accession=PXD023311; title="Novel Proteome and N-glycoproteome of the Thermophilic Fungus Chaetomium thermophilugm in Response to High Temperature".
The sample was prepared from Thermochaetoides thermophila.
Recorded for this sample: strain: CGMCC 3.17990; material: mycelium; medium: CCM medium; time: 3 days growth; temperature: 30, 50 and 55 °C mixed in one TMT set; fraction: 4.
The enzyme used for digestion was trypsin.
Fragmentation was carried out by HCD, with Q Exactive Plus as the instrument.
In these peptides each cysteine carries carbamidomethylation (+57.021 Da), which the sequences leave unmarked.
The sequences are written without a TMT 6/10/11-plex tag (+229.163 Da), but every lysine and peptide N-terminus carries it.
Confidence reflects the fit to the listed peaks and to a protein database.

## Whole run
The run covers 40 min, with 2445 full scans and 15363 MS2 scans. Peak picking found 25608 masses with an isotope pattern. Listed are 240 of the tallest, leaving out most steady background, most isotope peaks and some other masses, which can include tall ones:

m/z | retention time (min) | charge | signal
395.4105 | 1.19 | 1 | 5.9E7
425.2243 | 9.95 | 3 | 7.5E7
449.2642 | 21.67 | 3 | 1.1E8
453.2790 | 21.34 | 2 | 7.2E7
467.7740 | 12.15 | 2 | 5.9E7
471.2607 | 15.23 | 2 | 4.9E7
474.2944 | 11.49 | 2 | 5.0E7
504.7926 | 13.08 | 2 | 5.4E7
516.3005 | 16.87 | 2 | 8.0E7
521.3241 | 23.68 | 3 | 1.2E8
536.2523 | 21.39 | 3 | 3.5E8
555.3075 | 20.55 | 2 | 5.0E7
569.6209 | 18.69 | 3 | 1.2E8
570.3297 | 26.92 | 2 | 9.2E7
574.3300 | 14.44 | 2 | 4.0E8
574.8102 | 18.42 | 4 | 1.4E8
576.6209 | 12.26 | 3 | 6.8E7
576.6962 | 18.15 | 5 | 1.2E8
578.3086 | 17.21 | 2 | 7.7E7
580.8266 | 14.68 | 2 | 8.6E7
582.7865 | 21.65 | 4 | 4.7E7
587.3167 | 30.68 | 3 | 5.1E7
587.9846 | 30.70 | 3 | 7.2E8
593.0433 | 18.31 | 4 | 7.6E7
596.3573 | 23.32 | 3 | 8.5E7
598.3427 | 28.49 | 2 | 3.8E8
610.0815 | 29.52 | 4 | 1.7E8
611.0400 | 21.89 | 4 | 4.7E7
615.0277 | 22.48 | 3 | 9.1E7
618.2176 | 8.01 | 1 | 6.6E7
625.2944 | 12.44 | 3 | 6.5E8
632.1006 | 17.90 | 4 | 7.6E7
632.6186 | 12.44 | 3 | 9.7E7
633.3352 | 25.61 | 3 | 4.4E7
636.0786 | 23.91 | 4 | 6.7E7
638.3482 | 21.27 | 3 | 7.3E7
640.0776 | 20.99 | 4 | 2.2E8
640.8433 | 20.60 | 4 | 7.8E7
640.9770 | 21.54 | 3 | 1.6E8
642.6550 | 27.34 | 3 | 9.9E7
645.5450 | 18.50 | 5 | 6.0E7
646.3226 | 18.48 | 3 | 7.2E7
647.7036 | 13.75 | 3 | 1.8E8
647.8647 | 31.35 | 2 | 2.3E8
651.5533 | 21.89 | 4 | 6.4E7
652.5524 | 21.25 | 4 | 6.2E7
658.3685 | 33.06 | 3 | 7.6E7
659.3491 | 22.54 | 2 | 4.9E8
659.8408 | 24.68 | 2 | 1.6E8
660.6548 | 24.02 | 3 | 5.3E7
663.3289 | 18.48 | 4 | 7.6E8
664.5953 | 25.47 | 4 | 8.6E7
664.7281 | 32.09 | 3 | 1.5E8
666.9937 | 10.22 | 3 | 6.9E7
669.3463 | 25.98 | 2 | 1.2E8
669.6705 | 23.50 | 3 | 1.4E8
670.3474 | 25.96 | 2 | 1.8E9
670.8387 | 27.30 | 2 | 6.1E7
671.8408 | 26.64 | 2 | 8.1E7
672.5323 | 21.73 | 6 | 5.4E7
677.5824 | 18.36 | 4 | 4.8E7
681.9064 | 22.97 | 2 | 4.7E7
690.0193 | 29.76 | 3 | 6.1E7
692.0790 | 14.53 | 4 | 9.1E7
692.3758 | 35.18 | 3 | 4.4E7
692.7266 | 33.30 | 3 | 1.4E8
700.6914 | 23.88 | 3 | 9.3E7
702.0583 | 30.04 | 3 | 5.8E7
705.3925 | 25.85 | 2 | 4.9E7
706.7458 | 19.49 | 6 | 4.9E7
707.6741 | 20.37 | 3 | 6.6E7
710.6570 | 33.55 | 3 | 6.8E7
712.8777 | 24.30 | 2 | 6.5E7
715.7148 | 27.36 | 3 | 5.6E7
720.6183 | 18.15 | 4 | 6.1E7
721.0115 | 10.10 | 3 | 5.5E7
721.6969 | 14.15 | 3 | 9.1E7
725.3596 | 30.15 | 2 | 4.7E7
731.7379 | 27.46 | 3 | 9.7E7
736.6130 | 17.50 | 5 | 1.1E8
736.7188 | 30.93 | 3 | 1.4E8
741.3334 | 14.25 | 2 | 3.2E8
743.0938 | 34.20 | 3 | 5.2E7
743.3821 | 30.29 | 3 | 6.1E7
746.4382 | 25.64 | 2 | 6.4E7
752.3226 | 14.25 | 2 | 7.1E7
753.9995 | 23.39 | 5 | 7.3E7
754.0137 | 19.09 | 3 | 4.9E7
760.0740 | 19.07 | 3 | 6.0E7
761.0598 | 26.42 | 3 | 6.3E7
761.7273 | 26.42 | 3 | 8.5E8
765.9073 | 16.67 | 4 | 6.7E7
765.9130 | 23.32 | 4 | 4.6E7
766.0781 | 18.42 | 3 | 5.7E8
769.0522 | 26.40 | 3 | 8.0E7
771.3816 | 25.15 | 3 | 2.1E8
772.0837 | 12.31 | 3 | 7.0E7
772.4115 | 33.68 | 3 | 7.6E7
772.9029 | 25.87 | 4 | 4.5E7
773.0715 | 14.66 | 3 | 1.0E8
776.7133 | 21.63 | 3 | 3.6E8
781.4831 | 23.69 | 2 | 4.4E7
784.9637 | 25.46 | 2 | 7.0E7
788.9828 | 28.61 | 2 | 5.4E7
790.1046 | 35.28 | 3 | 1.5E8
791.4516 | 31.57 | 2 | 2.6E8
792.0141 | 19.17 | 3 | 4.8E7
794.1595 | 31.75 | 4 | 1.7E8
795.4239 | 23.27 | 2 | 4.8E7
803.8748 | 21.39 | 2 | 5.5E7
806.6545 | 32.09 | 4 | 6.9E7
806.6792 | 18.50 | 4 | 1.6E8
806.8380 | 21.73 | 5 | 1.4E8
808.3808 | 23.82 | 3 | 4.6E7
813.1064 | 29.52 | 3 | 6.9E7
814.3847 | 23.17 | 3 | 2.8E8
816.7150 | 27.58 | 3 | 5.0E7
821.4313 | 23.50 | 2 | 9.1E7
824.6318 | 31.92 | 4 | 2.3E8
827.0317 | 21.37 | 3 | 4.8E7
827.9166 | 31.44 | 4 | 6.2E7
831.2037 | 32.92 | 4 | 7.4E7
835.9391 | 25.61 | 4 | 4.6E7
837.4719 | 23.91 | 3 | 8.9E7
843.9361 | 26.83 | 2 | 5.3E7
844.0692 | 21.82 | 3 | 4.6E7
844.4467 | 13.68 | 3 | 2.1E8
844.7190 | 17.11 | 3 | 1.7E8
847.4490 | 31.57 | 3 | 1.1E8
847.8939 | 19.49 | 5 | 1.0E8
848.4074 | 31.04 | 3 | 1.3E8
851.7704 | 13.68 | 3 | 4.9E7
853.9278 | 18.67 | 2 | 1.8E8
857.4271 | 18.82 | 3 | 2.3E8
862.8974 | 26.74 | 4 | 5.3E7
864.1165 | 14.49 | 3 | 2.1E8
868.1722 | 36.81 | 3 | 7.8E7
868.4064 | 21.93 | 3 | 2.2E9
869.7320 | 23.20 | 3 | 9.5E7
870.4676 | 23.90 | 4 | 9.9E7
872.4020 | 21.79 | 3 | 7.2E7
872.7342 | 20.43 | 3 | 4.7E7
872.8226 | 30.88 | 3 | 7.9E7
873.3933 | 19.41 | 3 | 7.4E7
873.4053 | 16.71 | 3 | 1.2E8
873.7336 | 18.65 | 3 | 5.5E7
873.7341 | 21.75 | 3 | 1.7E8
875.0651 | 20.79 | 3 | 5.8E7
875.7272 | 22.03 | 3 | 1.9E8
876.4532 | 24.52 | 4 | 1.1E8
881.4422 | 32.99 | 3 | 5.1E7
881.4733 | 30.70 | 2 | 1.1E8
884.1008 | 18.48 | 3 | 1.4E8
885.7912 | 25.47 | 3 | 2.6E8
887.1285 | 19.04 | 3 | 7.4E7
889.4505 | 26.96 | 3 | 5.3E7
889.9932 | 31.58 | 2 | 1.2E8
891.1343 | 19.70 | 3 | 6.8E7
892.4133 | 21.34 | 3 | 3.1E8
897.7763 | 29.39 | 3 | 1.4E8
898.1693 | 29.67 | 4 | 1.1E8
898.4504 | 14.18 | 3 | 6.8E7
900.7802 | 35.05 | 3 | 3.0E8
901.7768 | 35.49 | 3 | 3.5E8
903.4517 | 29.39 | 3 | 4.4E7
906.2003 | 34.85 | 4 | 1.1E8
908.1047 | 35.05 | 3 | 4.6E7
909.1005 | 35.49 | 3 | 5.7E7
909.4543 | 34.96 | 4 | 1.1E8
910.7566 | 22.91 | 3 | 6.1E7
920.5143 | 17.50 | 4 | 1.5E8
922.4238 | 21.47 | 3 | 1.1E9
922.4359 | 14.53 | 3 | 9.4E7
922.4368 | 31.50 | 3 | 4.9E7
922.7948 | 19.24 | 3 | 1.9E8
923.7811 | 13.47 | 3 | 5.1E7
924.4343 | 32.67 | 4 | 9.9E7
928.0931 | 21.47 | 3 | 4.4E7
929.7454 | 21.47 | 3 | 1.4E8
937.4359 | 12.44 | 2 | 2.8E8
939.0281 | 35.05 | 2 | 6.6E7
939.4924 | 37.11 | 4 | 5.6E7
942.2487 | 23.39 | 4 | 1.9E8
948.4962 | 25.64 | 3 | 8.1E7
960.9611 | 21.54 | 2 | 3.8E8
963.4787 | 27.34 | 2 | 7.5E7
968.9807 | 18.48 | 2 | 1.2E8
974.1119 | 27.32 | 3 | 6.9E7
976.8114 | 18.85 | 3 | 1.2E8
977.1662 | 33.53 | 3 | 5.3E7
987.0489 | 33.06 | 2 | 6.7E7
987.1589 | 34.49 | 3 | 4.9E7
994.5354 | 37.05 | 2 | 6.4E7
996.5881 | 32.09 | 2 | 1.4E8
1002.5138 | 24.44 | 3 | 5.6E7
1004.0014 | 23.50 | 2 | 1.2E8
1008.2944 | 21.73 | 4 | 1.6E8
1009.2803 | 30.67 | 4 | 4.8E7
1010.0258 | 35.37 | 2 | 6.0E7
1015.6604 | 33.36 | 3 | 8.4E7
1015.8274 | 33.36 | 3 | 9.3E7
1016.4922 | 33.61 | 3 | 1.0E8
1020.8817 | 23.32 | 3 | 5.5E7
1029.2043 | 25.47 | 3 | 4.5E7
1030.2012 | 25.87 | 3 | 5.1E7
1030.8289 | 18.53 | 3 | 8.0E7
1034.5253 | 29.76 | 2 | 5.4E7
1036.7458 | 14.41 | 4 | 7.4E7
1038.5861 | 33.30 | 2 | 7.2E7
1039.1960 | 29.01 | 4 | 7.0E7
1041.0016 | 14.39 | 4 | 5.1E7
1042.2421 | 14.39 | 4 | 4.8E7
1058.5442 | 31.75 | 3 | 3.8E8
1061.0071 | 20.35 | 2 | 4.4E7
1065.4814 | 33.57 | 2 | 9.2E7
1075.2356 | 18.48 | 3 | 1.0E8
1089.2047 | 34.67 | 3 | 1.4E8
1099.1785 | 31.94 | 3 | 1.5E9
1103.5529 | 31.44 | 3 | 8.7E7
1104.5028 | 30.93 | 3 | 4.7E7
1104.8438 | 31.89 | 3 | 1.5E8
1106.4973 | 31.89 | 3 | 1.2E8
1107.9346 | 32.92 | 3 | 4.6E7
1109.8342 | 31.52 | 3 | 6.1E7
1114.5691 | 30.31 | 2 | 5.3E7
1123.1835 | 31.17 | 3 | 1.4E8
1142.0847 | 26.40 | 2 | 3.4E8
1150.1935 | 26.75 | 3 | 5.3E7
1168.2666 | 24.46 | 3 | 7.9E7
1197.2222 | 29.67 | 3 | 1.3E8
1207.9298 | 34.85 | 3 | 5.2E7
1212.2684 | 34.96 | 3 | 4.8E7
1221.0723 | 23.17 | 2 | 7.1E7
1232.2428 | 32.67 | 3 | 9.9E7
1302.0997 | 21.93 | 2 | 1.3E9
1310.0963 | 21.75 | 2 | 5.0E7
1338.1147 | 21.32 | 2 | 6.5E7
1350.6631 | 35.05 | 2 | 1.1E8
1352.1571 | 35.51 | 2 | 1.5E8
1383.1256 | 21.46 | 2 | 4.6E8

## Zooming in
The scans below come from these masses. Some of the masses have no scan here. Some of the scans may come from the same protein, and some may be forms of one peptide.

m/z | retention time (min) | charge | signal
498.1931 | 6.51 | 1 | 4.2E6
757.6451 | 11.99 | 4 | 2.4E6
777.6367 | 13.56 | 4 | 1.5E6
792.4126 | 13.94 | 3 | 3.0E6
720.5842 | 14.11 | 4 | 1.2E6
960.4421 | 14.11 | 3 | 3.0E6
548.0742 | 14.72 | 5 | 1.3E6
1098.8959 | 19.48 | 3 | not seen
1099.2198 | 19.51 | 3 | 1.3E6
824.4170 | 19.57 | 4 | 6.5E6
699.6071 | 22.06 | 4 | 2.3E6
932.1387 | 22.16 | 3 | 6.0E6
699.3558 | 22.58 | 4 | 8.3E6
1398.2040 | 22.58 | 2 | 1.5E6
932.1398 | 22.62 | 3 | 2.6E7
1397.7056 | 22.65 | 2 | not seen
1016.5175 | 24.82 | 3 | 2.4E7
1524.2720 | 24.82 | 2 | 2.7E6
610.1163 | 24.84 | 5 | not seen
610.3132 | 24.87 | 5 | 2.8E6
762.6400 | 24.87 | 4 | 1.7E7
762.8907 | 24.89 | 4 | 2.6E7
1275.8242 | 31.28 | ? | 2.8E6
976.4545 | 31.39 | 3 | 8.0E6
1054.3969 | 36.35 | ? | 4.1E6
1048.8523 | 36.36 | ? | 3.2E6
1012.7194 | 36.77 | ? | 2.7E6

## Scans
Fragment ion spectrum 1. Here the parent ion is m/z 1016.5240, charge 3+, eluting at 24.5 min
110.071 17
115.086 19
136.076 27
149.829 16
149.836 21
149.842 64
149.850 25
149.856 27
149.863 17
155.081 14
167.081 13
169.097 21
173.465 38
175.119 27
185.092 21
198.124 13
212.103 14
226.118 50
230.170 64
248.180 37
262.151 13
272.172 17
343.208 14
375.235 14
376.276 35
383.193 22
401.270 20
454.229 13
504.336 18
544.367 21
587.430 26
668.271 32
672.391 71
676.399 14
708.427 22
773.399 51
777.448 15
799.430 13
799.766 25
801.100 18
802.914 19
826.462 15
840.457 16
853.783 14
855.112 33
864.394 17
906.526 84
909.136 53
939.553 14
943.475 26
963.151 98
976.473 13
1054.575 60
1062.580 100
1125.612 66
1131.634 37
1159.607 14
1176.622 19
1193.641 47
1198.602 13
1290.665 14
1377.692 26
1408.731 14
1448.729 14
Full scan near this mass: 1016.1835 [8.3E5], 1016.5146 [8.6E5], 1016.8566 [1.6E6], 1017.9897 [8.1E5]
Top hit: AGAAN[+0.9840]GTPPSSGPSSGINTPNAAAAAAAAAAPR, highly likely, 85%
Labelled peaks: y1 = 175.119, whole tag = 230.170, y2 = 272.172, y3 = 343.208, a3 = 401.270, b7 = 773.399, y14-NH3 = 1176.622, y14 = 1193.641, y16 = 1408.731

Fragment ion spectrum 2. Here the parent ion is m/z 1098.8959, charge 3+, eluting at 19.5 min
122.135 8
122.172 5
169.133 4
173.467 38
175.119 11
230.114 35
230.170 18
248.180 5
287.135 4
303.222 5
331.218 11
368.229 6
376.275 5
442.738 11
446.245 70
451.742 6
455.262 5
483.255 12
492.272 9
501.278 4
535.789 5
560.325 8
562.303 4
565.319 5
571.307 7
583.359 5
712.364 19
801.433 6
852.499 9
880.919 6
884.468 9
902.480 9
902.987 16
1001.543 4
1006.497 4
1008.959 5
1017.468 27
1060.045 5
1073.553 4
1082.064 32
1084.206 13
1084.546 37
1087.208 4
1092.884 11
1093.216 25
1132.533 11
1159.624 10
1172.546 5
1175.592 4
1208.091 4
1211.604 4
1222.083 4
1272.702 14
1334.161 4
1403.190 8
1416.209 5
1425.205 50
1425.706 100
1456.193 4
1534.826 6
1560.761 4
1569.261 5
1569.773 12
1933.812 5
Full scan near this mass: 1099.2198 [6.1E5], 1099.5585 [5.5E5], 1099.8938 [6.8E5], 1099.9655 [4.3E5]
Top hit: TDPSGTSAADASAENRPSPSTNVPATPTPLR, highly likely, 90%
Labelled peaks: y1 = 175.119, int. SAA = 230.114, whole tag = 230.170, a1 = 303.222, b1 = 331.218, y3-NH3 = 368.229, b2 = 446.245, y5 = 583.359, y8 = 852.499, b16++ = 880.919, y17++ = 902.987, y21-NH3++ = 1073.553, y21++ = 1082.064, precursor-H2O+++ = 1092.884, precursor-NH3+++ = 1093.216, b10 = 1132.533, b22++ = 1172.546, b23++ = 1222.083, y29-H2O++ = 1416.209, y29++ = 1425.205, y29++ isotope = 1425.706, y15 = 1534.826, b30++ = 1560.761

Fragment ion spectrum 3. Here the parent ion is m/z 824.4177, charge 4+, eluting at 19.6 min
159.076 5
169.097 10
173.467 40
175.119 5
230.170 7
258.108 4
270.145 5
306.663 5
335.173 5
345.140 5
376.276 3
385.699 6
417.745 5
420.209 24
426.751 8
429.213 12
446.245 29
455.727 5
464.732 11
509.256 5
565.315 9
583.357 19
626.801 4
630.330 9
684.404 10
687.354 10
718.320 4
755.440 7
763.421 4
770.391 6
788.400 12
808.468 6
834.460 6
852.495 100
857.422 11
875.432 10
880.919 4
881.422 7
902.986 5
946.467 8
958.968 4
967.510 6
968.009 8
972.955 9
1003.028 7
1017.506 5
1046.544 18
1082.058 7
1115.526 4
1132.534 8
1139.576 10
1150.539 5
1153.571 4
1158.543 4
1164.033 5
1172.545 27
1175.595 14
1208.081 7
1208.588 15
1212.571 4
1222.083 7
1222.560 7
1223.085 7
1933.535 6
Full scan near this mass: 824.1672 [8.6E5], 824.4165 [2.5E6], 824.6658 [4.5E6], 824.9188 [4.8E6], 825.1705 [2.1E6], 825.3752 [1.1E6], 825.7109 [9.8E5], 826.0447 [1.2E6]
The same neutral mass as scan 2, in a different charge state and at about the same time. Shared peaks include that scan's b16++, b22++, b23++, y1, y5, y8, y17++ and y21++.
Top hit: TDPSGTSAADASAENRPSPSTNVPATPTPLR, almost certain, 99%
Labelled peaks: int. GT = 159.076, int. PA = 169.097, y1 = 175.119, whole tag = 230.170, int. AAD = 258.108, int. PAT = 270.145, int. SAAD = 345.140, y8-H2O++ = 417.745, y8++ = 426.751, b2 = 446.245, y5 = 583.357, b4 = 630.330, y6 = 684.404, b5 = 687.354, y7 = 755.440, b6-H2O = 770.391, b6 = 788.400, y8 = 852.495, b7-H2O = 857.422, b7 = 875.432, b16++ = 880.919, b16++ isotope = 881.422, y17++ = 902.986, b8 = 946.467, y18++ = 967.510, y18++ isotope = 968.009, b18++ = 972.955, y19++ = 1003.028, b9 = 1017.506, y20++ = 1046.544, y21++ = 1082.058, b21++ = 1115.526, b10 = 1132.534, y22++ = 1139.576, b22-NH3++ = 1164.033, b22++ = 1172.545, b23++ = 1222.083

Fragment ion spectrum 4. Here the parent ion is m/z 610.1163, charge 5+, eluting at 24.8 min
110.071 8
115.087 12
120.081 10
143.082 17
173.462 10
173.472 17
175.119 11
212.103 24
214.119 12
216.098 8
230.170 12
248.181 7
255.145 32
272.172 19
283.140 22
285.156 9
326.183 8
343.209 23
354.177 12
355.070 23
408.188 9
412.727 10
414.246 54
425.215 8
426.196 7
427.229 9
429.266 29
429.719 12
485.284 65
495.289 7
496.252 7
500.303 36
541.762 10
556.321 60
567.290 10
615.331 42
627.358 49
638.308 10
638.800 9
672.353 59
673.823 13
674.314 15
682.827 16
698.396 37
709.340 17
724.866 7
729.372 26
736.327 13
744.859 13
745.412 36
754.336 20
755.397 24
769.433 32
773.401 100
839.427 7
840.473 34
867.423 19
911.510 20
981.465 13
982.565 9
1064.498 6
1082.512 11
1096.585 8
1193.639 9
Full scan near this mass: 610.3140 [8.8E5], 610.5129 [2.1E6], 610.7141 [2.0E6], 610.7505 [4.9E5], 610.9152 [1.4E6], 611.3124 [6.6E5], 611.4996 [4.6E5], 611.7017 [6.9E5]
Against scan 1, this peptide measures about 1.01 Da lighter. The peaks in common include that scan's y1, y2, y3 and y14.
Top hit: AGAANGTPPSSGPSSGINTPNAAAAAAAAAAPR, highly likely, 90%
Labelled peaks: int. AA-CO = 115.087, int. AA = 143.082, y1 = 175.119, int. PN = 212.103, int. AAA = 214.119, int. NT = 216.098, whole tag = 230.170, y2-NH3 = 255.145, y2 = 272.172, int. PNA = 283.140, int. GIN = 285.156, y3-NH3 = 326.183, y3 = 343.209, int. PNAA = 354.177, y4 = 414.246, int. PNAAA = 425.215, int. PPSSG = 426.196, b3 = 429.266, y5 = 485.284, int. PNAAAA = 496.252, b4 = 500.303, y6 = 556.321, y7 = 627.358, y8 = 698.396, y9 = 769.433, y10 = 840.473, y11 = 911.510, y13 = 1096.585, y14 = 1193.639

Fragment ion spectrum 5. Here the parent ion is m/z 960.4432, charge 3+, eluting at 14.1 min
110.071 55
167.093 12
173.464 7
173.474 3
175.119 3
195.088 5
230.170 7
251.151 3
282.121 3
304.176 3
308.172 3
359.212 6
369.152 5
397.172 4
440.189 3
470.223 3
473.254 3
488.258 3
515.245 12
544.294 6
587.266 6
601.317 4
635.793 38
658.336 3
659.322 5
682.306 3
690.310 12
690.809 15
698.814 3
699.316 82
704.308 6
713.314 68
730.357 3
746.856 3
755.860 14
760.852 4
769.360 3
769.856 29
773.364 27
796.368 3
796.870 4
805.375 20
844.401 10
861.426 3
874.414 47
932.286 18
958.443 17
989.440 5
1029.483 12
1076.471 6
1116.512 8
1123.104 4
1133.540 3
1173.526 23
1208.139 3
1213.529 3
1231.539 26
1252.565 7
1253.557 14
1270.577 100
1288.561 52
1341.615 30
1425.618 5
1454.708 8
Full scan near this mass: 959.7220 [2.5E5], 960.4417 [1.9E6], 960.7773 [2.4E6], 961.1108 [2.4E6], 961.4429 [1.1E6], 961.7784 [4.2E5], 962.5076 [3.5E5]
Top hit: EGGAGGDANASDGHLAPPSDGSAGNAQNR, almost certain, 99%
Labelled peaks: imm H = 110.071, int. GH-CO = 167.093, y1 = 175.119, int. GH = 195.088, whole tag = 230.170, int. HL = 251.151, int. GHL = 308.172, b1 = 359.212, int. PPSD = 397.172, b3 = 473.254, y4 = 488.258, b4 = 544.294, y12++ = 587.266, b5 = 601.317, y13++ = 635.793, b6 = 658.336, y6 = 659.322, b14-H2O++ = 704.308, b14++ = 713.314, y7 = 730.357, b15-H2O++ = 760.852, b15++ = 769.856, b7 = 773.364, b16++ = 805.375, b8 = 844.401, y9 = 874.414, b9 = 958.443, y10 = 989.440, b10 = 1029.483, y11 = 1076.471, b11 = 1116.512, y12 = 1173.526, b12-H2O = 1213.529, b12 = 1231.539, y13-H2O = 1252.565, y13-NH3 = 1253.557, y13 = 1270.577, b13 = 1288.561, y14 = 1341.615, b14 = 1425.618, y15 = 1454.708

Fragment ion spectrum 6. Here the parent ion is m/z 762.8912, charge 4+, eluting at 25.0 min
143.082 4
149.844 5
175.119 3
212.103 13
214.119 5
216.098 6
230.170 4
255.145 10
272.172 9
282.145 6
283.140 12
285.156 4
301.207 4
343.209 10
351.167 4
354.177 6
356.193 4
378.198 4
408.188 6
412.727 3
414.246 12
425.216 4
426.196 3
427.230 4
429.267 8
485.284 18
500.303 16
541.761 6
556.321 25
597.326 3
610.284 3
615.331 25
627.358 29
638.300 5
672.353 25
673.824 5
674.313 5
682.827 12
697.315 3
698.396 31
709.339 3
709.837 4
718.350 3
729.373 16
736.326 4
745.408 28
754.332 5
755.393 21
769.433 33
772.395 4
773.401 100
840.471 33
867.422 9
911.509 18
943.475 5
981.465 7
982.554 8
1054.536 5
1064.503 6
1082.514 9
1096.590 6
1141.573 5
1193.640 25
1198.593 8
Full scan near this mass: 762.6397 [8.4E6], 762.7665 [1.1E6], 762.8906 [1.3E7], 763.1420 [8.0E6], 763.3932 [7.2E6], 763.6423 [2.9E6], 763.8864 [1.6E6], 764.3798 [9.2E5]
Top hit: AGAAN[+0.9840]GTPPSSGPSSGINTPNAAAAAAAAAAPR picked at isotope +1, highly likely, 85%
Labelled peaks: int. AA = 143.082, y1 = 175.119, int. PN = 212.103, int. AAA = 214.119, int. NT = 216.098, whole tag = 230.170, y2-NH3 = 255.145, y2 = 272.172, int. PPS = 282.145, int. PNA = 283.140, int. GIN = 285.156, b1 = 301.207, y3 = 343.209, int. PNAA = 354.177, y4 = 414.246, int. PNAAA = 425.216, int. PPSSG = 426.196, b3 = 429.267, y5 = 485.284, b4 = 500.303, y6 = 556.321, y14++ = 597.326, b5 = 615.331, y7 = 627.358, b6 = 672.353, y8 = 698.396, a7 = 745.408, b7-H2O = 755.393, y9 = 769.433, b7 = 773.401, y10 = 840.471, y11 = 911.509, b10 = 1054.536, y13 = 1096.590, b11 = 1141.573, y14 = 1193.640, b12 = 1198.593

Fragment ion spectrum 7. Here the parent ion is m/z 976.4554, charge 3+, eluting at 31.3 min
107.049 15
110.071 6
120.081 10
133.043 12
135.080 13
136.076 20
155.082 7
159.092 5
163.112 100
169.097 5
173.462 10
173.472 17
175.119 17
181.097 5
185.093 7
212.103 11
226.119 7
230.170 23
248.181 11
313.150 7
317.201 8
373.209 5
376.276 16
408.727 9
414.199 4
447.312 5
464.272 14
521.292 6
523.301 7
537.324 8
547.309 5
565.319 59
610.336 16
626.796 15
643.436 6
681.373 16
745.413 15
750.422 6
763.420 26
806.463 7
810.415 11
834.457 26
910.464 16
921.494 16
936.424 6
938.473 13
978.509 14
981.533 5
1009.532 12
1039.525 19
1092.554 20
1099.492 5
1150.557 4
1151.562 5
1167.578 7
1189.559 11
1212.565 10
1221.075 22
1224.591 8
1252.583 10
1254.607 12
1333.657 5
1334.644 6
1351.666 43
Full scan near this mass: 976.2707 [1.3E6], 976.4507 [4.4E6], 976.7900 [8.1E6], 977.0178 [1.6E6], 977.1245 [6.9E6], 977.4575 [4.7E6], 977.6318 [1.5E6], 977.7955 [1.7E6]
Top hit: unassigned

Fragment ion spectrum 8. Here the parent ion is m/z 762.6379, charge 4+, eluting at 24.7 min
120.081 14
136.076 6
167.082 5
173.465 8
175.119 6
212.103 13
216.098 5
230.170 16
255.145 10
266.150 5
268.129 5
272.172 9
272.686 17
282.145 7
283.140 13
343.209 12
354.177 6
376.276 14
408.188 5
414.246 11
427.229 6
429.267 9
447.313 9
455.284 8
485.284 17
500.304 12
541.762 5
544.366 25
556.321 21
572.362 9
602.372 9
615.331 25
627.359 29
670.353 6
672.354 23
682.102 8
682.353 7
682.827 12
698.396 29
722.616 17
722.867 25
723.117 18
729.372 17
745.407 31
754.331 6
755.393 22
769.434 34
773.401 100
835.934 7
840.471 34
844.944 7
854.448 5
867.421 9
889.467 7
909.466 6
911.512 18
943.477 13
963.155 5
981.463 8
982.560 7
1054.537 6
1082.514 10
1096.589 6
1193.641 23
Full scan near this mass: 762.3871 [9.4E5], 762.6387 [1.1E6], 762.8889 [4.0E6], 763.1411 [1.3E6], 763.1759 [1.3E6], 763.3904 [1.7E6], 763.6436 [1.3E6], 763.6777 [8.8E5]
Same neutral mass as scan 1, in a different charge state and at about the same time. The peaks in common include scan 1's b7, y1, y2, y3 and y14.
Top hit: AGAAN[+0.9840]GTPPSSGPSSGINTPNAAAAAAAAAAPR, almost certain, 99%
Labelled peaks: y1 = 175.119, int. PN = 212.103, int. NT = 216.098, whole tag = 230.170, y2-NH3 = 255.145, y2 = 272.172, int. PPS = 282.145, int. PNA = 283.140, y3 = 343.209, int. PNAA = 354.177, y4 = 414.246, b3 = 429.267, y5 = 485.284, b4 = 500.304, y6 = 556.321, b5 = 615.331, y7 = 627.359, b6 = 672.354, y8 = 698.396, a7 = 745.407, b7-H2O = 755.393, y9 = 769.434, b7 = 773.401, y10 = 840.471, y11 = 911.512, b10 = 1054.537, y13 = 1096.589, y14 = 1193.641

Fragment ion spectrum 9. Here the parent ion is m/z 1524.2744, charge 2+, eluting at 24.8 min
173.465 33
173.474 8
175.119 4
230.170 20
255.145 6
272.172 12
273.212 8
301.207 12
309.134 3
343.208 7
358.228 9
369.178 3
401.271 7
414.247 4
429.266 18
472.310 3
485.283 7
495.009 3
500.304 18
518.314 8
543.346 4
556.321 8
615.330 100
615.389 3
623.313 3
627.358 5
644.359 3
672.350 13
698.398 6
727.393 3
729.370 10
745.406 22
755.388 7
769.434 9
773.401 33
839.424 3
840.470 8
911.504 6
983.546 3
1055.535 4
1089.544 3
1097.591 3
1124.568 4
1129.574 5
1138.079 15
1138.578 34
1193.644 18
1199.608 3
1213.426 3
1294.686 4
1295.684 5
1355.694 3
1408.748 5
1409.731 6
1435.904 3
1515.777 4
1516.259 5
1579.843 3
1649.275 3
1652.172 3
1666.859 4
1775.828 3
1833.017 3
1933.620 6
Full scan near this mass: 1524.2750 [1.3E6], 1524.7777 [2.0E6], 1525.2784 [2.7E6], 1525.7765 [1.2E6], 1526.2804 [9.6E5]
The same neutral mass as scan 8, at another charge and at about the same time. The peaks in common include that scan's y5, y6, y7, y8, y9, y10, y11 and y14.
Top hit: AGAAN[+0.9840]GTPPSSGPSSGINTPNAAAAAAAAAAPR, almost certain, 99%
Labelled peaks: y1 = 175.119, whole tag = 230.170, y2-NH3 = 255.145, y2 = 272.172, a1 = 273.212, b1 = 301.207, y3 = 343.208, b2 = 358.228, int. PPSS = 369.178, a3 = 401.271, y4 = 414.247, b3 = 429.266, a4 = 472.310, y5 = 485.283, b4 = 500.304, y6 = 556.321, b5 = 615.330, y7 = 627.358, a6 = 644.359, b6 = 672.350, y8 = 698.398, a7 = 745.406, b7-H2O = 755.388, y9 = 769.434, b7 = 773.401, y10 = 840.470, y11 = 911.504, y25++ = 1089.544, y26-NH3++ = 1129.574, y26++ = 1138.079, y26++ isotope = 1138.578, y14 = 1193.644, y15 = 1294.686, y15 isotope = 1295.684

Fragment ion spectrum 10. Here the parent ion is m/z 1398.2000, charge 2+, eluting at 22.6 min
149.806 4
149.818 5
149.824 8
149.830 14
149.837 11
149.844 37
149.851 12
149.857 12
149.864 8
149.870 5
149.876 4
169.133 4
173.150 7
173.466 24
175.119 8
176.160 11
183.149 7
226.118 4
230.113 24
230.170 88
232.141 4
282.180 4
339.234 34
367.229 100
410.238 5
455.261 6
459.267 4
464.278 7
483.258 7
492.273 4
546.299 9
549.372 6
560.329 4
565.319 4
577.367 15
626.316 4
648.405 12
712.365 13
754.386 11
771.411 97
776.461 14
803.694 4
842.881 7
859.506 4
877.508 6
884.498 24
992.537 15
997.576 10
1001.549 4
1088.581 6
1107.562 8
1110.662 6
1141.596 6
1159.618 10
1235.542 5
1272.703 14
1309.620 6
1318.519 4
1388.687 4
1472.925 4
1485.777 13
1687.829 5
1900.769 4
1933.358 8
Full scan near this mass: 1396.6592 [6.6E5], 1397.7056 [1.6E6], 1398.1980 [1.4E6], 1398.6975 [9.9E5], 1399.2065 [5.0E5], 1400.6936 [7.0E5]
Top hit: HPIAQTN[+0.9840]DSDSCQIIIPQSQVGR picked at isotope +1, highly likely, 90%
Labelled peaks: y1 = 175.119, int. PQ = 226.118, int. QT = 230.113, whole tag = 230.170, y2 = 232.141, int. PIA = 282.180, a1 = 339.234, b1 = 367.229, int. PIAQ = 410.238, y4 = 459.267, b2 = 464.278, y5 = 546.299, a3 = 549.372, b3 = 577.367, int. PIAQTN[+0.9840] = 626.316, b4 = 648.405, y7-NH3 = 754.386, y7 = 771.411, b5 = 776.461, b13++ = 842.881, b6-H2O = 859.506, b6 = 877.508, y8 = 884.498, b7 = 992.537, y9 = 997.576, b8 = 1107.562, y10 = 1110.662, b10 = 1309.620, precursor-H2O++ = 1388.687, y13 = 1485.777, y15 = 1687.829

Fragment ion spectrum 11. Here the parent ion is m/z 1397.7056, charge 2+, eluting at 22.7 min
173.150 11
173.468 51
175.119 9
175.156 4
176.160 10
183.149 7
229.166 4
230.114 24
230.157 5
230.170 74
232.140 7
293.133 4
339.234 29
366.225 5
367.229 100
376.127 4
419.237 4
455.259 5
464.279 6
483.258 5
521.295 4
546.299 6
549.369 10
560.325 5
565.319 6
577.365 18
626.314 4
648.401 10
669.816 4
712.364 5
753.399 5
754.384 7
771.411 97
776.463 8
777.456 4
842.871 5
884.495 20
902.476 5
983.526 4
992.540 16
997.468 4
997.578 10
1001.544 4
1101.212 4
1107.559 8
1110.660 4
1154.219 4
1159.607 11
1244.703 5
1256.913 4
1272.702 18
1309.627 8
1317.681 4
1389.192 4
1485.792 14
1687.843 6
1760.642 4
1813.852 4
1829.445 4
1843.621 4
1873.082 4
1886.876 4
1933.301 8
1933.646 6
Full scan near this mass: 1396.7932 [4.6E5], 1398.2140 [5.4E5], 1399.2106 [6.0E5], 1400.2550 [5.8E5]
Top hit: HPIAQTN[+0.9840]DSDSCQIIIPQSQVGR, highly likely, 95%
Labelled peaks: y1 = 175.119, int. QT = 230.114, whole tag = 230.170, y2 = 232.140, a1 = 339.234, b1 = 367.229, int. SCQ = 376.127, b2 = 464.279, y5 = 546.299, a3 = 549.369, b3 = 577.365, int. PIAQTN[+0.9840] = 626.314, b4 = 648.401, y7-H2O = 753.399, y7-NH3 = 754.384, y7 = 771.411, b5 = 776.463, b13++ = 842.871, y8 = 884.495, b7 = 992.540, y9 = 997.578, b8 = 1107.559, y10 = 1110.660, b10 = 1309.627, precursor-NH3++ = 1389.192, y13 = 1485.792, y15 = 1687.843

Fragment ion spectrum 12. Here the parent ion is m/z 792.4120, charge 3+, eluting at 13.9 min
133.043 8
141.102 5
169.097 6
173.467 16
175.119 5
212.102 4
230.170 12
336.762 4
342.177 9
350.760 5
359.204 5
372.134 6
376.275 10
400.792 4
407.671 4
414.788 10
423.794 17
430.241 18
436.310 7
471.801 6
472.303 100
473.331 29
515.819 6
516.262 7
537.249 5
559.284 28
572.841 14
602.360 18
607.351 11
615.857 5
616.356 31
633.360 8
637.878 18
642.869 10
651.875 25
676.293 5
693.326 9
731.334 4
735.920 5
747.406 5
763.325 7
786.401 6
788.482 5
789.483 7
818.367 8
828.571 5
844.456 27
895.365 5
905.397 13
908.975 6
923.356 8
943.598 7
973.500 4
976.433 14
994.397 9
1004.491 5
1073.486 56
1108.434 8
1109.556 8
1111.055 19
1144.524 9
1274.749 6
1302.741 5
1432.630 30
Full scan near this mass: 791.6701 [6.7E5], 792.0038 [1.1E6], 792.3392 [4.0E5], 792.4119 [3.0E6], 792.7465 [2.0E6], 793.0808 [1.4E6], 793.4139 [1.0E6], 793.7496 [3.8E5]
Top hit: KLQN[+0.9840]SNSAPASSGDEAPSR, almost certain, 99%
Labelled peaks: int. AP-CO = 141.102, int. AP = 169.097, y1 = 175.119, whole tag = 230.170, y3-NH3 = 342.177, b2++ = 350.760, y3 = 359.204, b3++ = 414.788, y4 = 430.241, b4++ = 472.303, b5++ = 515.819, y11++ = 537.249, y5 = 559.284, b6++ = 572.841, b7-H2O++ = 607.351, b7++ = 616.356, b8-H2O++ = 642.869, b8++ = 651.875, y7 = 731.334, b10++ = 735.920, y8 = 818.367, b3 = 828.571, y9 = 905.397, b14++ = 908.975, b4 = 943.598, b15++ = 973.500, y10 = 976.433, y11 = 1073.486, y12 = 1144.524, a8 = 1274.749, b8 = 1302.741, y15 = 1432.630

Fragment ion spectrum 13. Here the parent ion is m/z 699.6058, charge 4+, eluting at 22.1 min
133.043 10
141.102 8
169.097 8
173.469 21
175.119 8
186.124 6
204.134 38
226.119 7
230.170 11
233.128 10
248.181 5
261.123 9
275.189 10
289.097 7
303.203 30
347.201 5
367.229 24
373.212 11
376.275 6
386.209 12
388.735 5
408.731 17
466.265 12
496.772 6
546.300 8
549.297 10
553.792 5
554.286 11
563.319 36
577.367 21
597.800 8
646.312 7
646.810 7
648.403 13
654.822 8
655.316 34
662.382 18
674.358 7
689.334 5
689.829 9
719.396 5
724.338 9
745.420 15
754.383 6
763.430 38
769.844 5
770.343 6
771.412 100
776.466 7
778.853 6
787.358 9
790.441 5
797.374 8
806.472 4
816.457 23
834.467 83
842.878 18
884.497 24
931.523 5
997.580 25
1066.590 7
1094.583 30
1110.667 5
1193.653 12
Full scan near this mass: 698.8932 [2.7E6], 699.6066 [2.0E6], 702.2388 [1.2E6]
Top hit: HPIAQTN[+0.9840]DSDSCQIIIPQSQVGR picked at isotope +1, highly likely, 90%
Labelled peaks: imm C(cam) = 133.043, y1 = 175.119, int. PQ = 226.119, whole tag = 230.170, int. CQ = 289.097, b1 = 367.229, y7++ = 386.209, b5++ = 388.735, b7++ = 496.772, y5 = 546.300, b8++ = 554.286, b3 = 577.367, b9++ = 597.800, b10-H2O++ = 646.312, b10-H2O++ isotope = 646.810, b4 = 648.403, b10++ = 655.316, y6 = 674.358, b11-H2O++ = 689.829, y7-NH3 = 754.383, b12-H2O++ = 769.844, b12-H2O++ isotope = 770.343, y7 = 771.412, b5 = 776.466, b12++ = 778.853, b13++ = 842.878, y8 = 884.497, y9 = 997.580, y10 = 1110.667

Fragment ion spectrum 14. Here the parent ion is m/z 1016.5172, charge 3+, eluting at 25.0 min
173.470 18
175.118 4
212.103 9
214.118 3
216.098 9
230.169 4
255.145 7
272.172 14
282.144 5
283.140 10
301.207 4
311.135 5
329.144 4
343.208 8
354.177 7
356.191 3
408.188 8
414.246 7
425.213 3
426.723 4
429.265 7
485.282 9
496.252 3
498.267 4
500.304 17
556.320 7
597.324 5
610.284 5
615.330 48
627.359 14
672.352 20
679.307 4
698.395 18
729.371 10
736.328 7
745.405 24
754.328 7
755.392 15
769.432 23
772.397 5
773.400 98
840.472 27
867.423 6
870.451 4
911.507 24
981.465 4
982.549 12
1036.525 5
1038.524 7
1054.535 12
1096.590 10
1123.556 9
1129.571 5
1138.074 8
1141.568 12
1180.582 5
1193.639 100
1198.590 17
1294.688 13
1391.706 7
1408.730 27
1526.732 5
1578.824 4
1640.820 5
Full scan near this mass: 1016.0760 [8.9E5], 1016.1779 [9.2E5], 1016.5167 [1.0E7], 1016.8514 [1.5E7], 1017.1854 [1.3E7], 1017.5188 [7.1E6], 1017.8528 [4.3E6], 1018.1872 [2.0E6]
The same neutral mass as scan 9, at another charge and at about the same time. The peaks in common include scan 9's y7, y8, y9, y10, y11, y14, y15 and y26++.
Top hit: AGAAN[+0.9840]GTPPSSGPSSGINTPNAAAAAAAAAAPR, almost certain, 99%
Labelled peaks: y1 = 175.118, int. PN = 212.103, int. AAA = 214.118, int. NT = 216.098, whole tag = 230.169, y2-NH3 = 255.145, y2 = 272.172, int. PPS = 282.144, int. PNA = 283.140, b1 = 301.207, int. PSSG = 329.144, y3 = 343.208, int. PNAA = 354.177, y4 = 414.246, int. PNAAA = 425.213, b3 = 429.265, y5 = 485.282, int. PNAAAA = 496.252, b4 = 500.304, y6 = 556.320, y14++ = 597.324, b5 = 615.330, y7 = 627.359, b6 = 672.352, y8 = 698.395, a7 = 745.405, b7-H2O = 755.392, y9 = 769.432, b7 = 773.400, y10 = 840.472, b8 = 870.451, y11 = 911.507, y12 = 982.549, b10-H2O = 1036.525, b10 = 1054.535, y13 = 1096.590, b11-H2O = 1123.556, y26-NH3++ = 1129.571, y26++ = 1138.074, b11 = 1141.568, b12-H2O = 1180.582, y14 = 1193.639, b12 = 1198.590, y15 = 1294.688, y16-NH3 = 1391.706, y16 = 1408.730, b16 = 1526.732, y18 = 1578.824

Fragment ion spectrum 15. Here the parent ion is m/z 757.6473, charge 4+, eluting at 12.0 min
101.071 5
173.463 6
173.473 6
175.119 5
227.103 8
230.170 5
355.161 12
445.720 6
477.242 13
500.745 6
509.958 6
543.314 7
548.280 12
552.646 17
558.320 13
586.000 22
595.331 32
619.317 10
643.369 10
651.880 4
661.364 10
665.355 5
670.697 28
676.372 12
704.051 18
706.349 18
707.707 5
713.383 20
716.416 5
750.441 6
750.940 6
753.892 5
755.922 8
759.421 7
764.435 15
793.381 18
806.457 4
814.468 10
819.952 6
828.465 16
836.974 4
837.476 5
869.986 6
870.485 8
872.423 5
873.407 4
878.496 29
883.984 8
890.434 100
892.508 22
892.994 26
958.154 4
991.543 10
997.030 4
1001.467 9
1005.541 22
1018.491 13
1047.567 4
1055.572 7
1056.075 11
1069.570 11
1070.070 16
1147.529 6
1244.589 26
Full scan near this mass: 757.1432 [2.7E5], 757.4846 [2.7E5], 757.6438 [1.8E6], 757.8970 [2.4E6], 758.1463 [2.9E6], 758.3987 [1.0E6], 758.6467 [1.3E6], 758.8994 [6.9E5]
Top hit: SPSRPRPPPTPQQQPEQPSSAAGASSR, almost certain, 99%
Labelled peaks: imm Q = 101.071, y1 = 175.119, int. PE = 227.103, whole tag = 230.170, int. QPE = 355.161, y10++ = 445.720, y5 = 477.242, y11-H2O++ = 500.745, b12+++ = 509.958, y6 = 548.280, b13+++ = 552.646, b14+++ = 595.331, y7 = 619.317, b10-NH3++ = 643.369, b10++ = 651.880, b16+++ = 670.697, y8 = 706.349, b17+++ = 713.383, b12-NH3++ = 755.922, b12++ = 764.435, y9 = 793.381, b13-NH3++ = 819.952, b13++ = 828.465, y10-H2O = 872.423, y10-NH3 = 873.407, b14-NH3++ = 883.984, y10 = 890.434, b16-NH3++ = 997.030, y11-NH3 = 1001.467, b16++ = 1005.541, y11 = 1018.491, b17++ = 1069.570, b17++ isotope = 1070.070, y12 = 1147.529, y13 = 1244.589

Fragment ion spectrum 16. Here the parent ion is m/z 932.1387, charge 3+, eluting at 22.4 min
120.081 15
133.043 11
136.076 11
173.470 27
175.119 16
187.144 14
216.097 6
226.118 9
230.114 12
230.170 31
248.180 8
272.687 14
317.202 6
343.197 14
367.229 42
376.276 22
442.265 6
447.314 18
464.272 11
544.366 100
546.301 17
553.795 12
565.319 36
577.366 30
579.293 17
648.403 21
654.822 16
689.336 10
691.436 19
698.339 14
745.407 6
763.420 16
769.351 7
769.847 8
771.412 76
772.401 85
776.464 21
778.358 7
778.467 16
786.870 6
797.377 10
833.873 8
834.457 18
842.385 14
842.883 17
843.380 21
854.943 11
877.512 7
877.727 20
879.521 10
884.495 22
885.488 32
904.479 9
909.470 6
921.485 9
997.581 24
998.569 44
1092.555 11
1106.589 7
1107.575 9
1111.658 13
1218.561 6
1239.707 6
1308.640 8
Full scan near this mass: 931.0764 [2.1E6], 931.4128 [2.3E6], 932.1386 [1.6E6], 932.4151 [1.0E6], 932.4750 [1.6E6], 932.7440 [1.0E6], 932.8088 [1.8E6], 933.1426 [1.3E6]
The same neutral mass as scan 11, in a different charge state and at about the same time. A modification may sit on another residue here, which would move the fragments between the two sites. Recurring here: that scan's b1, b3, b4, b5, y1 and y5.
Top hit: HPIAQTNDSDSCQIIIPQ[+0.9840]SQVGR, more likely than not, 75%; HPIAQTNDSDSCQ[+0.9840]IIIPQSQVGR, less likely, 5%
Labelled peaks for the first candidate: imm C(cam) = 133.043, y1 = 175.119, whole tag = 230.170, b1 = 367.229, y5 = 546.301, b8++ = 553.795, b3 = 577.366, b4 = 648.403, b10++ = 654.822, b11-H2O++ = 689.336, b11++ = 698.339, b12-H2O++ = 769.351, b12-NH3++ = 769.847, y7 = 772.401, b5 = 776.464, b12++ = 778.358, b13-NH3++ = 833.873, b13++ = 842.385, b13++ isotope = 842.883, b13++ 2nd isotope = 843.380, b6 = 877.512, y8 = 885.488, y9 = 998.569, b8 = 1106.589, y10 = 1111.658, y11 = 1239.707, b10 = 1308.640

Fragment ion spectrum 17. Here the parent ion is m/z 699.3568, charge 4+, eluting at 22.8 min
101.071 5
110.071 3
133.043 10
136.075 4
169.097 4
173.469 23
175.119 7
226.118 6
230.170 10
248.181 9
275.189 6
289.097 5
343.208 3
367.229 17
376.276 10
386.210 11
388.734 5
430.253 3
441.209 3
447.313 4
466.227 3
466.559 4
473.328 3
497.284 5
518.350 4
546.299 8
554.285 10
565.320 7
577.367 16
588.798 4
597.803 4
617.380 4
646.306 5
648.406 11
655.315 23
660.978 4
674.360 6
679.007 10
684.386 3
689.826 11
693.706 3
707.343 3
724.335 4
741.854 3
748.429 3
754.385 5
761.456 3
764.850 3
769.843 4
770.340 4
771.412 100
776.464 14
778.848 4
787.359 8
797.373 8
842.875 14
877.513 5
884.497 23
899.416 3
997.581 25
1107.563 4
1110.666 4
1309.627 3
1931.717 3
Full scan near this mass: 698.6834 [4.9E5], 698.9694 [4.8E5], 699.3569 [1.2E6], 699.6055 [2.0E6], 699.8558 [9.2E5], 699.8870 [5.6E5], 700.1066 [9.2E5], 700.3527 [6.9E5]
Same neutral mass as scan 11, in a different charge state and at about the same time. Shared peaks include scan 11's b10, b13++, y1, y5, y7, y8, y9 and y10.
Top hit: HPIAQTN[+0.9840]DSDSCQIIIPQSQVGR, highly likely, 95%
Labelled peaks: imm Q = 101.071, imm H = 110.071, imm C(cam) = 133.043, y1 = 175.119, int. PQ = 226.118, whole tag = 230.170, int. CQ = 289.097, b1 = 367.229, y7++ = 386.210, b5++ = 388.734, b6-H2O++ = 430.253, int. PQSQ = 441.209, y5 = 546.299, b8++ = 554.285, b3 = 577.367, b9-H2O++ = 588.798, b9++ = 597.803, b10-H2O++ = 646.306, b4 = 648.406, b10++ = 655.315, y6 = 674.360, b11-H2O++ = 689.826, y7-NH3 = 754.385, b12-H2O++ = 769.843, b12-NH3++ = 770.340, y7 = 771.412, b5 = 776.464, b12++ = 778.848, b13++ = 842.875, b6 = 877.513, y8 = 884.497, b14++ = 899.416, y9 = 997.581, b8 = 1107.563, y10 = 1110.666, b10 = 1309.627

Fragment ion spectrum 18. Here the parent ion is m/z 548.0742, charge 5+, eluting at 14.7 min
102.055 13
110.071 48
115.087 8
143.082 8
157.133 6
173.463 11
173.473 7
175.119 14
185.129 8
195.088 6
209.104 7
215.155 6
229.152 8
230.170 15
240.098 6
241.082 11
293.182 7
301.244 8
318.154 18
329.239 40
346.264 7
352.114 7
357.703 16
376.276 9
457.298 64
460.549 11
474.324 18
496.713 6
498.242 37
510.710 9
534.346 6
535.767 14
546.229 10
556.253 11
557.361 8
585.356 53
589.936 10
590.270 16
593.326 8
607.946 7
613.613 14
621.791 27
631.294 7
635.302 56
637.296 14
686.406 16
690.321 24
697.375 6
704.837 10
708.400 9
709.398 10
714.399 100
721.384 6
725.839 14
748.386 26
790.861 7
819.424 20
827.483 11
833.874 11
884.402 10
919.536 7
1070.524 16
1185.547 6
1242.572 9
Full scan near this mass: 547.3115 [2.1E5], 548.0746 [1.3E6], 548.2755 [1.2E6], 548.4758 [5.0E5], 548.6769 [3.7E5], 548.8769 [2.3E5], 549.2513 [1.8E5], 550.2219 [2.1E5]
Top hit: VQQELAATSEAHGN[+0.9840]GGHAIHGHER, almost certain, 99%
Labelled peaks: imm E = 102.055, imm H = 110.071, int. AA-CO = 115.087, int. AA = 143.082, int. LA-CO = 157.133, y1 = 175.119, int. LA = 185.129, int. HG = 195.088, int. AH = 209.104, whole tag = 230.170, a1 = 301.244, y5++ = 318.154, b1 = 329.239, b2 = 457.298, y13+++ = 460.549, y4 = 498.242, y10++ = 535.767, y16+++ = 556.253, a3 = 557.361, b3 = 585.356, y17+++ = 589.936, y17+++ isotope = 590.270, y18+++ = 613.613, y12++ = 621.791, y5 = 635.302, y19+++ = 637.296, a4 = 686.406, y13++ = 690.321, b4-NH3 = 697.375, b4 = 714.399, y14++ = 725.839, y6 = 748.386, y7 = 819.424, b5 = 827.483, y16++ = 833.874, y17++ = 884.402, y10 = 1070.524, y11 = 1185.547, y12 = 1242.572

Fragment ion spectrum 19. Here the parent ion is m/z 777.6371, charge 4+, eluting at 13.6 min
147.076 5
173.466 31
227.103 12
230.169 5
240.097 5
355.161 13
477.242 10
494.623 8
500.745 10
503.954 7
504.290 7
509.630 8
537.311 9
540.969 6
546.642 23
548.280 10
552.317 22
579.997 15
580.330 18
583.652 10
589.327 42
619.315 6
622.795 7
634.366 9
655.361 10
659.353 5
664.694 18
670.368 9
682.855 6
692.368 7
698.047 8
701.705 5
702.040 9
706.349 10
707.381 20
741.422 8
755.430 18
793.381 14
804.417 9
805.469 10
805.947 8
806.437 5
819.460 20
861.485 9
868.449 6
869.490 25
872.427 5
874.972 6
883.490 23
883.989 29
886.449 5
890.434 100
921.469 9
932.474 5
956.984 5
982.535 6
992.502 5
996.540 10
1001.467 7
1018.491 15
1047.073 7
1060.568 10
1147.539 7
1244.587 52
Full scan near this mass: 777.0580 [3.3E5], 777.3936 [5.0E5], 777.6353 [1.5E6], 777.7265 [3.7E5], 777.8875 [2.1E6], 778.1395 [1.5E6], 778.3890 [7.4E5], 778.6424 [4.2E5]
Against scan 15, this peptide measures about 79.96 Da heavier. Recurring here: scan 15's y6, y7, y8, y9, y10, y11, y12 and y13. Moved by the same mass, divided by the ion's charge: scan 15's b12++ to 804.417, b13++ to 868.449.
Top hit: S[+79.9663]PSRPRPPPTPQQQPEQPSSAAGASSR, more likely than not, 70%; SPS[+79.9663]RPRPPPTPQQQPEQPSSAAGASSR, less likely, 5%; SPSRPRPPPT[+79.9663]PQQQPEQPSSAAGASSR, less likely, 5%
Labelled peaks for the first candidate: int. PE = 227.103, whole tag = 230.169, int. QPE = 355.161, y5 = 477.242, y11-H2O++ = 500.745, y6 = 548.280, y7 = 619.315, y13++ = 622.795, b10-H2O++ = 682.855, y8 = 706.349, b12-H3PO4++ = 755.430, y9 = 793.381, b12++ = 804.417, b13-H3PO4++ = 819.460, b13++ = 868.449, y10-H2O = 872.427, b14-H3PO4++ = 883.490, b14-H3PO4++ isotope = 883.989, y10 = 890.434, b14++ = 932.474, b16-H3PO4++ = 996.540, y11-NH3 = 1001.467, y11 = 1018.491, b17-H3PO4++ = 1060.568, y12 = 1147.539, y13 = 1244.587

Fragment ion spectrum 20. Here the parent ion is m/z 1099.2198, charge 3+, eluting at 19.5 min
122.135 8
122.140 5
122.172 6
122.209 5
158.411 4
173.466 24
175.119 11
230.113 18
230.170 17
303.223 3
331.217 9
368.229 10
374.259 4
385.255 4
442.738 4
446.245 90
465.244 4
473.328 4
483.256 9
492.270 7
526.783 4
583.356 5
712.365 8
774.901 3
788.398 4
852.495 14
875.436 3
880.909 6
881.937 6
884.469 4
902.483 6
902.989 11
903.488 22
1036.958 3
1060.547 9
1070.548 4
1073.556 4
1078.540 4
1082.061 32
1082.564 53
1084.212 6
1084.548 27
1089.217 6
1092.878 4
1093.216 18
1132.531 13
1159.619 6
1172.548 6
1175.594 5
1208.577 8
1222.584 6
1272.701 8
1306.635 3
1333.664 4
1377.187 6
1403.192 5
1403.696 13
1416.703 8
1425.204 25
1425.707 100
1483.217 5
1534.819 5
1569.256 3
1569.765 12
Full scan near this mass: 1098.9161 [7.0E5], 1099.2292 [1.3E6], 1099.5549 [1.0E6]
Top hit: TDPSGTSAADASAENRPSPSTNVPATPTPLR picked at isotope +1, highly likely, 90%
Labelled peaks: y1 = 175.119, int. SAA = 230.113, whole tag = 230.170, a1 = 303.223, b1 = 331.217, y3-NH3 = 368.229, y3 = 385.255, b2 = 446.245, y5 = 583.356, b6 = 788.398, y8 = 852.495, b7 = 875.436, b16++ = 880.909, y17++ = 902.989, y17++ isotope = 903.488, y21-NH3++ = 1073.556, y21++ = 1082.061, y21++ isotope = 1082.564, precursor-H2O+++ = 1092.878, precursor-NH3+++ = 1093.216, b10 = 1132.531, b22++ = 1172.548, y29-NH3++ = 1416.703, y29++ = 1425.204, y29++ isotope = 1425.707, y15 = 1534.819

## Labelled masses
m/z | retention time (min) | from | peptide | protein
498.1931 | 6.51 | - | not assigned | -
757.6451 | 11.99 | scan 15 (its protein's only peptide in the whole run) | SPSRPRPPPTPQQQPEQPSSAAGASSR | LIM zinc-binding domain-containing protein (G0SDP2) (rests on one peptide)
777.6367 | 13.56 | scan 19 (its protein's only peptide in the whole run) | S[+79.9663]PSRPRPPPTPQQQPEQPSSAAGASSR (site uncertain) | LIM zinc-binding domain-containing protein (G0SDP2) (rests on one peptide)
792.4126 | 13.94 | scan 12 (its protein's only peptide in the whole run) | KLQN[+0.9840]SNSAPASSGDEAPSR | Serine/threonine-protein kinase MEC1 (G0S1R8) (rests on one peptide)
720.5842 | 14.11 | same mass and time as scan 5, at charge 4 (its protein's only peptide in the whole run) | EGGAGGDANASDGHLAPPSDGSAGNAQNR | Eukaryotic translation initiation factor 2A (G0S2J1) (rests on one peptide)
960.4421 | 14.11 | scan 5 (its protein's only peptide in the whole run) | EGGAGGDANASDGHLAPPSDGSAGNAQNR | Eukaryotic translation initiation factor 2A (G0S2J1) (rests on one peptide)
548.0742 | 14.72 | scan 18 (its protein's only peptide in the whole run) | VQQELAATSEAHGN[+0.9840]GGHAIHGHER | Endoplasmic reticulum transmembrane protein (G0SCT2) (rests on one peptide)
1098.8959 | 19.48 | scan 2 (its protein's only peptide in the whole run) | TDPSGTSAADASAENRPSPSTNVPATPTPLR | HECT-type E3 ubiquitin transferase (G0RY44) (rests on one peptide)
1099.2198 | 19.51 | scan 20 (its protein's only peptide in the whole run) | TDPSGTSAADASAENRPSPSTNVPATPTPLR picked at isotope +1 | HECT-type E3 ubiquitin transferase (G0RY44) (rests on one peptide)
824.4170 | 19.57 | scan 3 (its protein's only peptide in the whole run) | TDPSGTSAADASAENRPSPSTNVPATPTPLR | HECT-type E3 ubiquitin transferase (G0RY44) (rests on one peptide)
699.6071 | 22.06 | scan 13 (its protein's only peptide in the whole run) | HPIAQTN[+0.9840]DSDSCQIIIPQSQVGR picked at isotope +1 | Rab GDP dissociation inhibitor (G0S8F2) (rests on one peptide)
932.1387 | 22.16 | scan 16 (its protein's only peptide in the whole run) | HPIAQTNDSDSCQIIIPQ[+0.9840]SQVGR (site uncertain) | Rab GDP dissociation inhibitor (G0S8F2) (rests on one peptide)
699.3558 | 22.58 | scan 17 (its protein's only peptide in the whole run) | HPIAQTN[+0.9840]DSDSCQIIIPQSQVGR | Rab GDP dissociation inhibitor (G0S8F2) (rests on one peptide)
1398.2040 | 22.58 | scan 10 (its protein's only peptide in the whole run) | HPIAQTN[+0.9840]DSDSCQIIIPQSQVGR picked at isotope +1 | Rab GDP dissociation inhibitor (G0S8F2) (rests on one peptide)
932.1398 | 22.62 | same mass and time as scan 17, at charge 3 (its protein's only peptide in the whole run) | HPIAQTN[+0.9840]DSDSCQIIIPQSQVGR | Rab GDP dissociation inhibitor (G0S8F2) (rests on one peptide)
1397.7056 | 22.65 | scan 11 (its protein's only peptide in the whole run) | HPIAQTN[+0.9840]DSDSCQIIIPQSQVGR | Rab GDP dissociation inhibitor (G0S8F2) (rests on one peptide)
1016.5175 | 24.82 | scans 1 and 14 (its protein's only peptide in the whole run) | AGAAN[+0.9840]GTPPSSGPSSGINTPNAAAAAAAAAAPR | Putative SCP160 protein (G0S906) (rests on one peptide)
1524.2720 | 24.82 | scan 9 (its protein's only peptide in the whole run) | AGAAN[+0.9840]GTPPSSGPSSGINTPNAAAAAAAAAAPR | Putative SCP160 protein (G0S906) (rests on one peptide)
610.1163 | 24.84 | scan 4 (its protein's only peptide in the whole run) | AGAANGTPPSSGPSSGINTPNAAAAAAAAAAPR | Putative SCP160 protein (G0S906) (rests on one peptide)
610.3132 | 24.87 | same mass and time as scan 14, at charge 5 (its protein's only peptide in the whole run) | AGAAN[+0.9840]GTPPSSGPSSGINTPNAAAAAAAAAAPR | Putative SCP160 protein (G0S906) (rests on one peptide)
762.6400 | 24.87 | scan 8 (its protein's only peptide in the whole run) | AGAAN[+0.9840]GTPPSSGPSSGINTPNAAAAAAAAAAPR | Putative SCP160 protein (G0S906) (rests on one peptide)
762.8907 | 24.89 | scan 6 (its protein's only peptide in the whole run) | AGAAN[+0.9840]GTPPSSGPSSGINTPNAAAAAAAAAAPR picked at isotope +1 | Putative SCP160 protein (G0S906) (rests on one peptide)
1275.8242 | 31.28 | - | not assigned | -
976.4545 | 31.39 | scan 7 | not assigned | -
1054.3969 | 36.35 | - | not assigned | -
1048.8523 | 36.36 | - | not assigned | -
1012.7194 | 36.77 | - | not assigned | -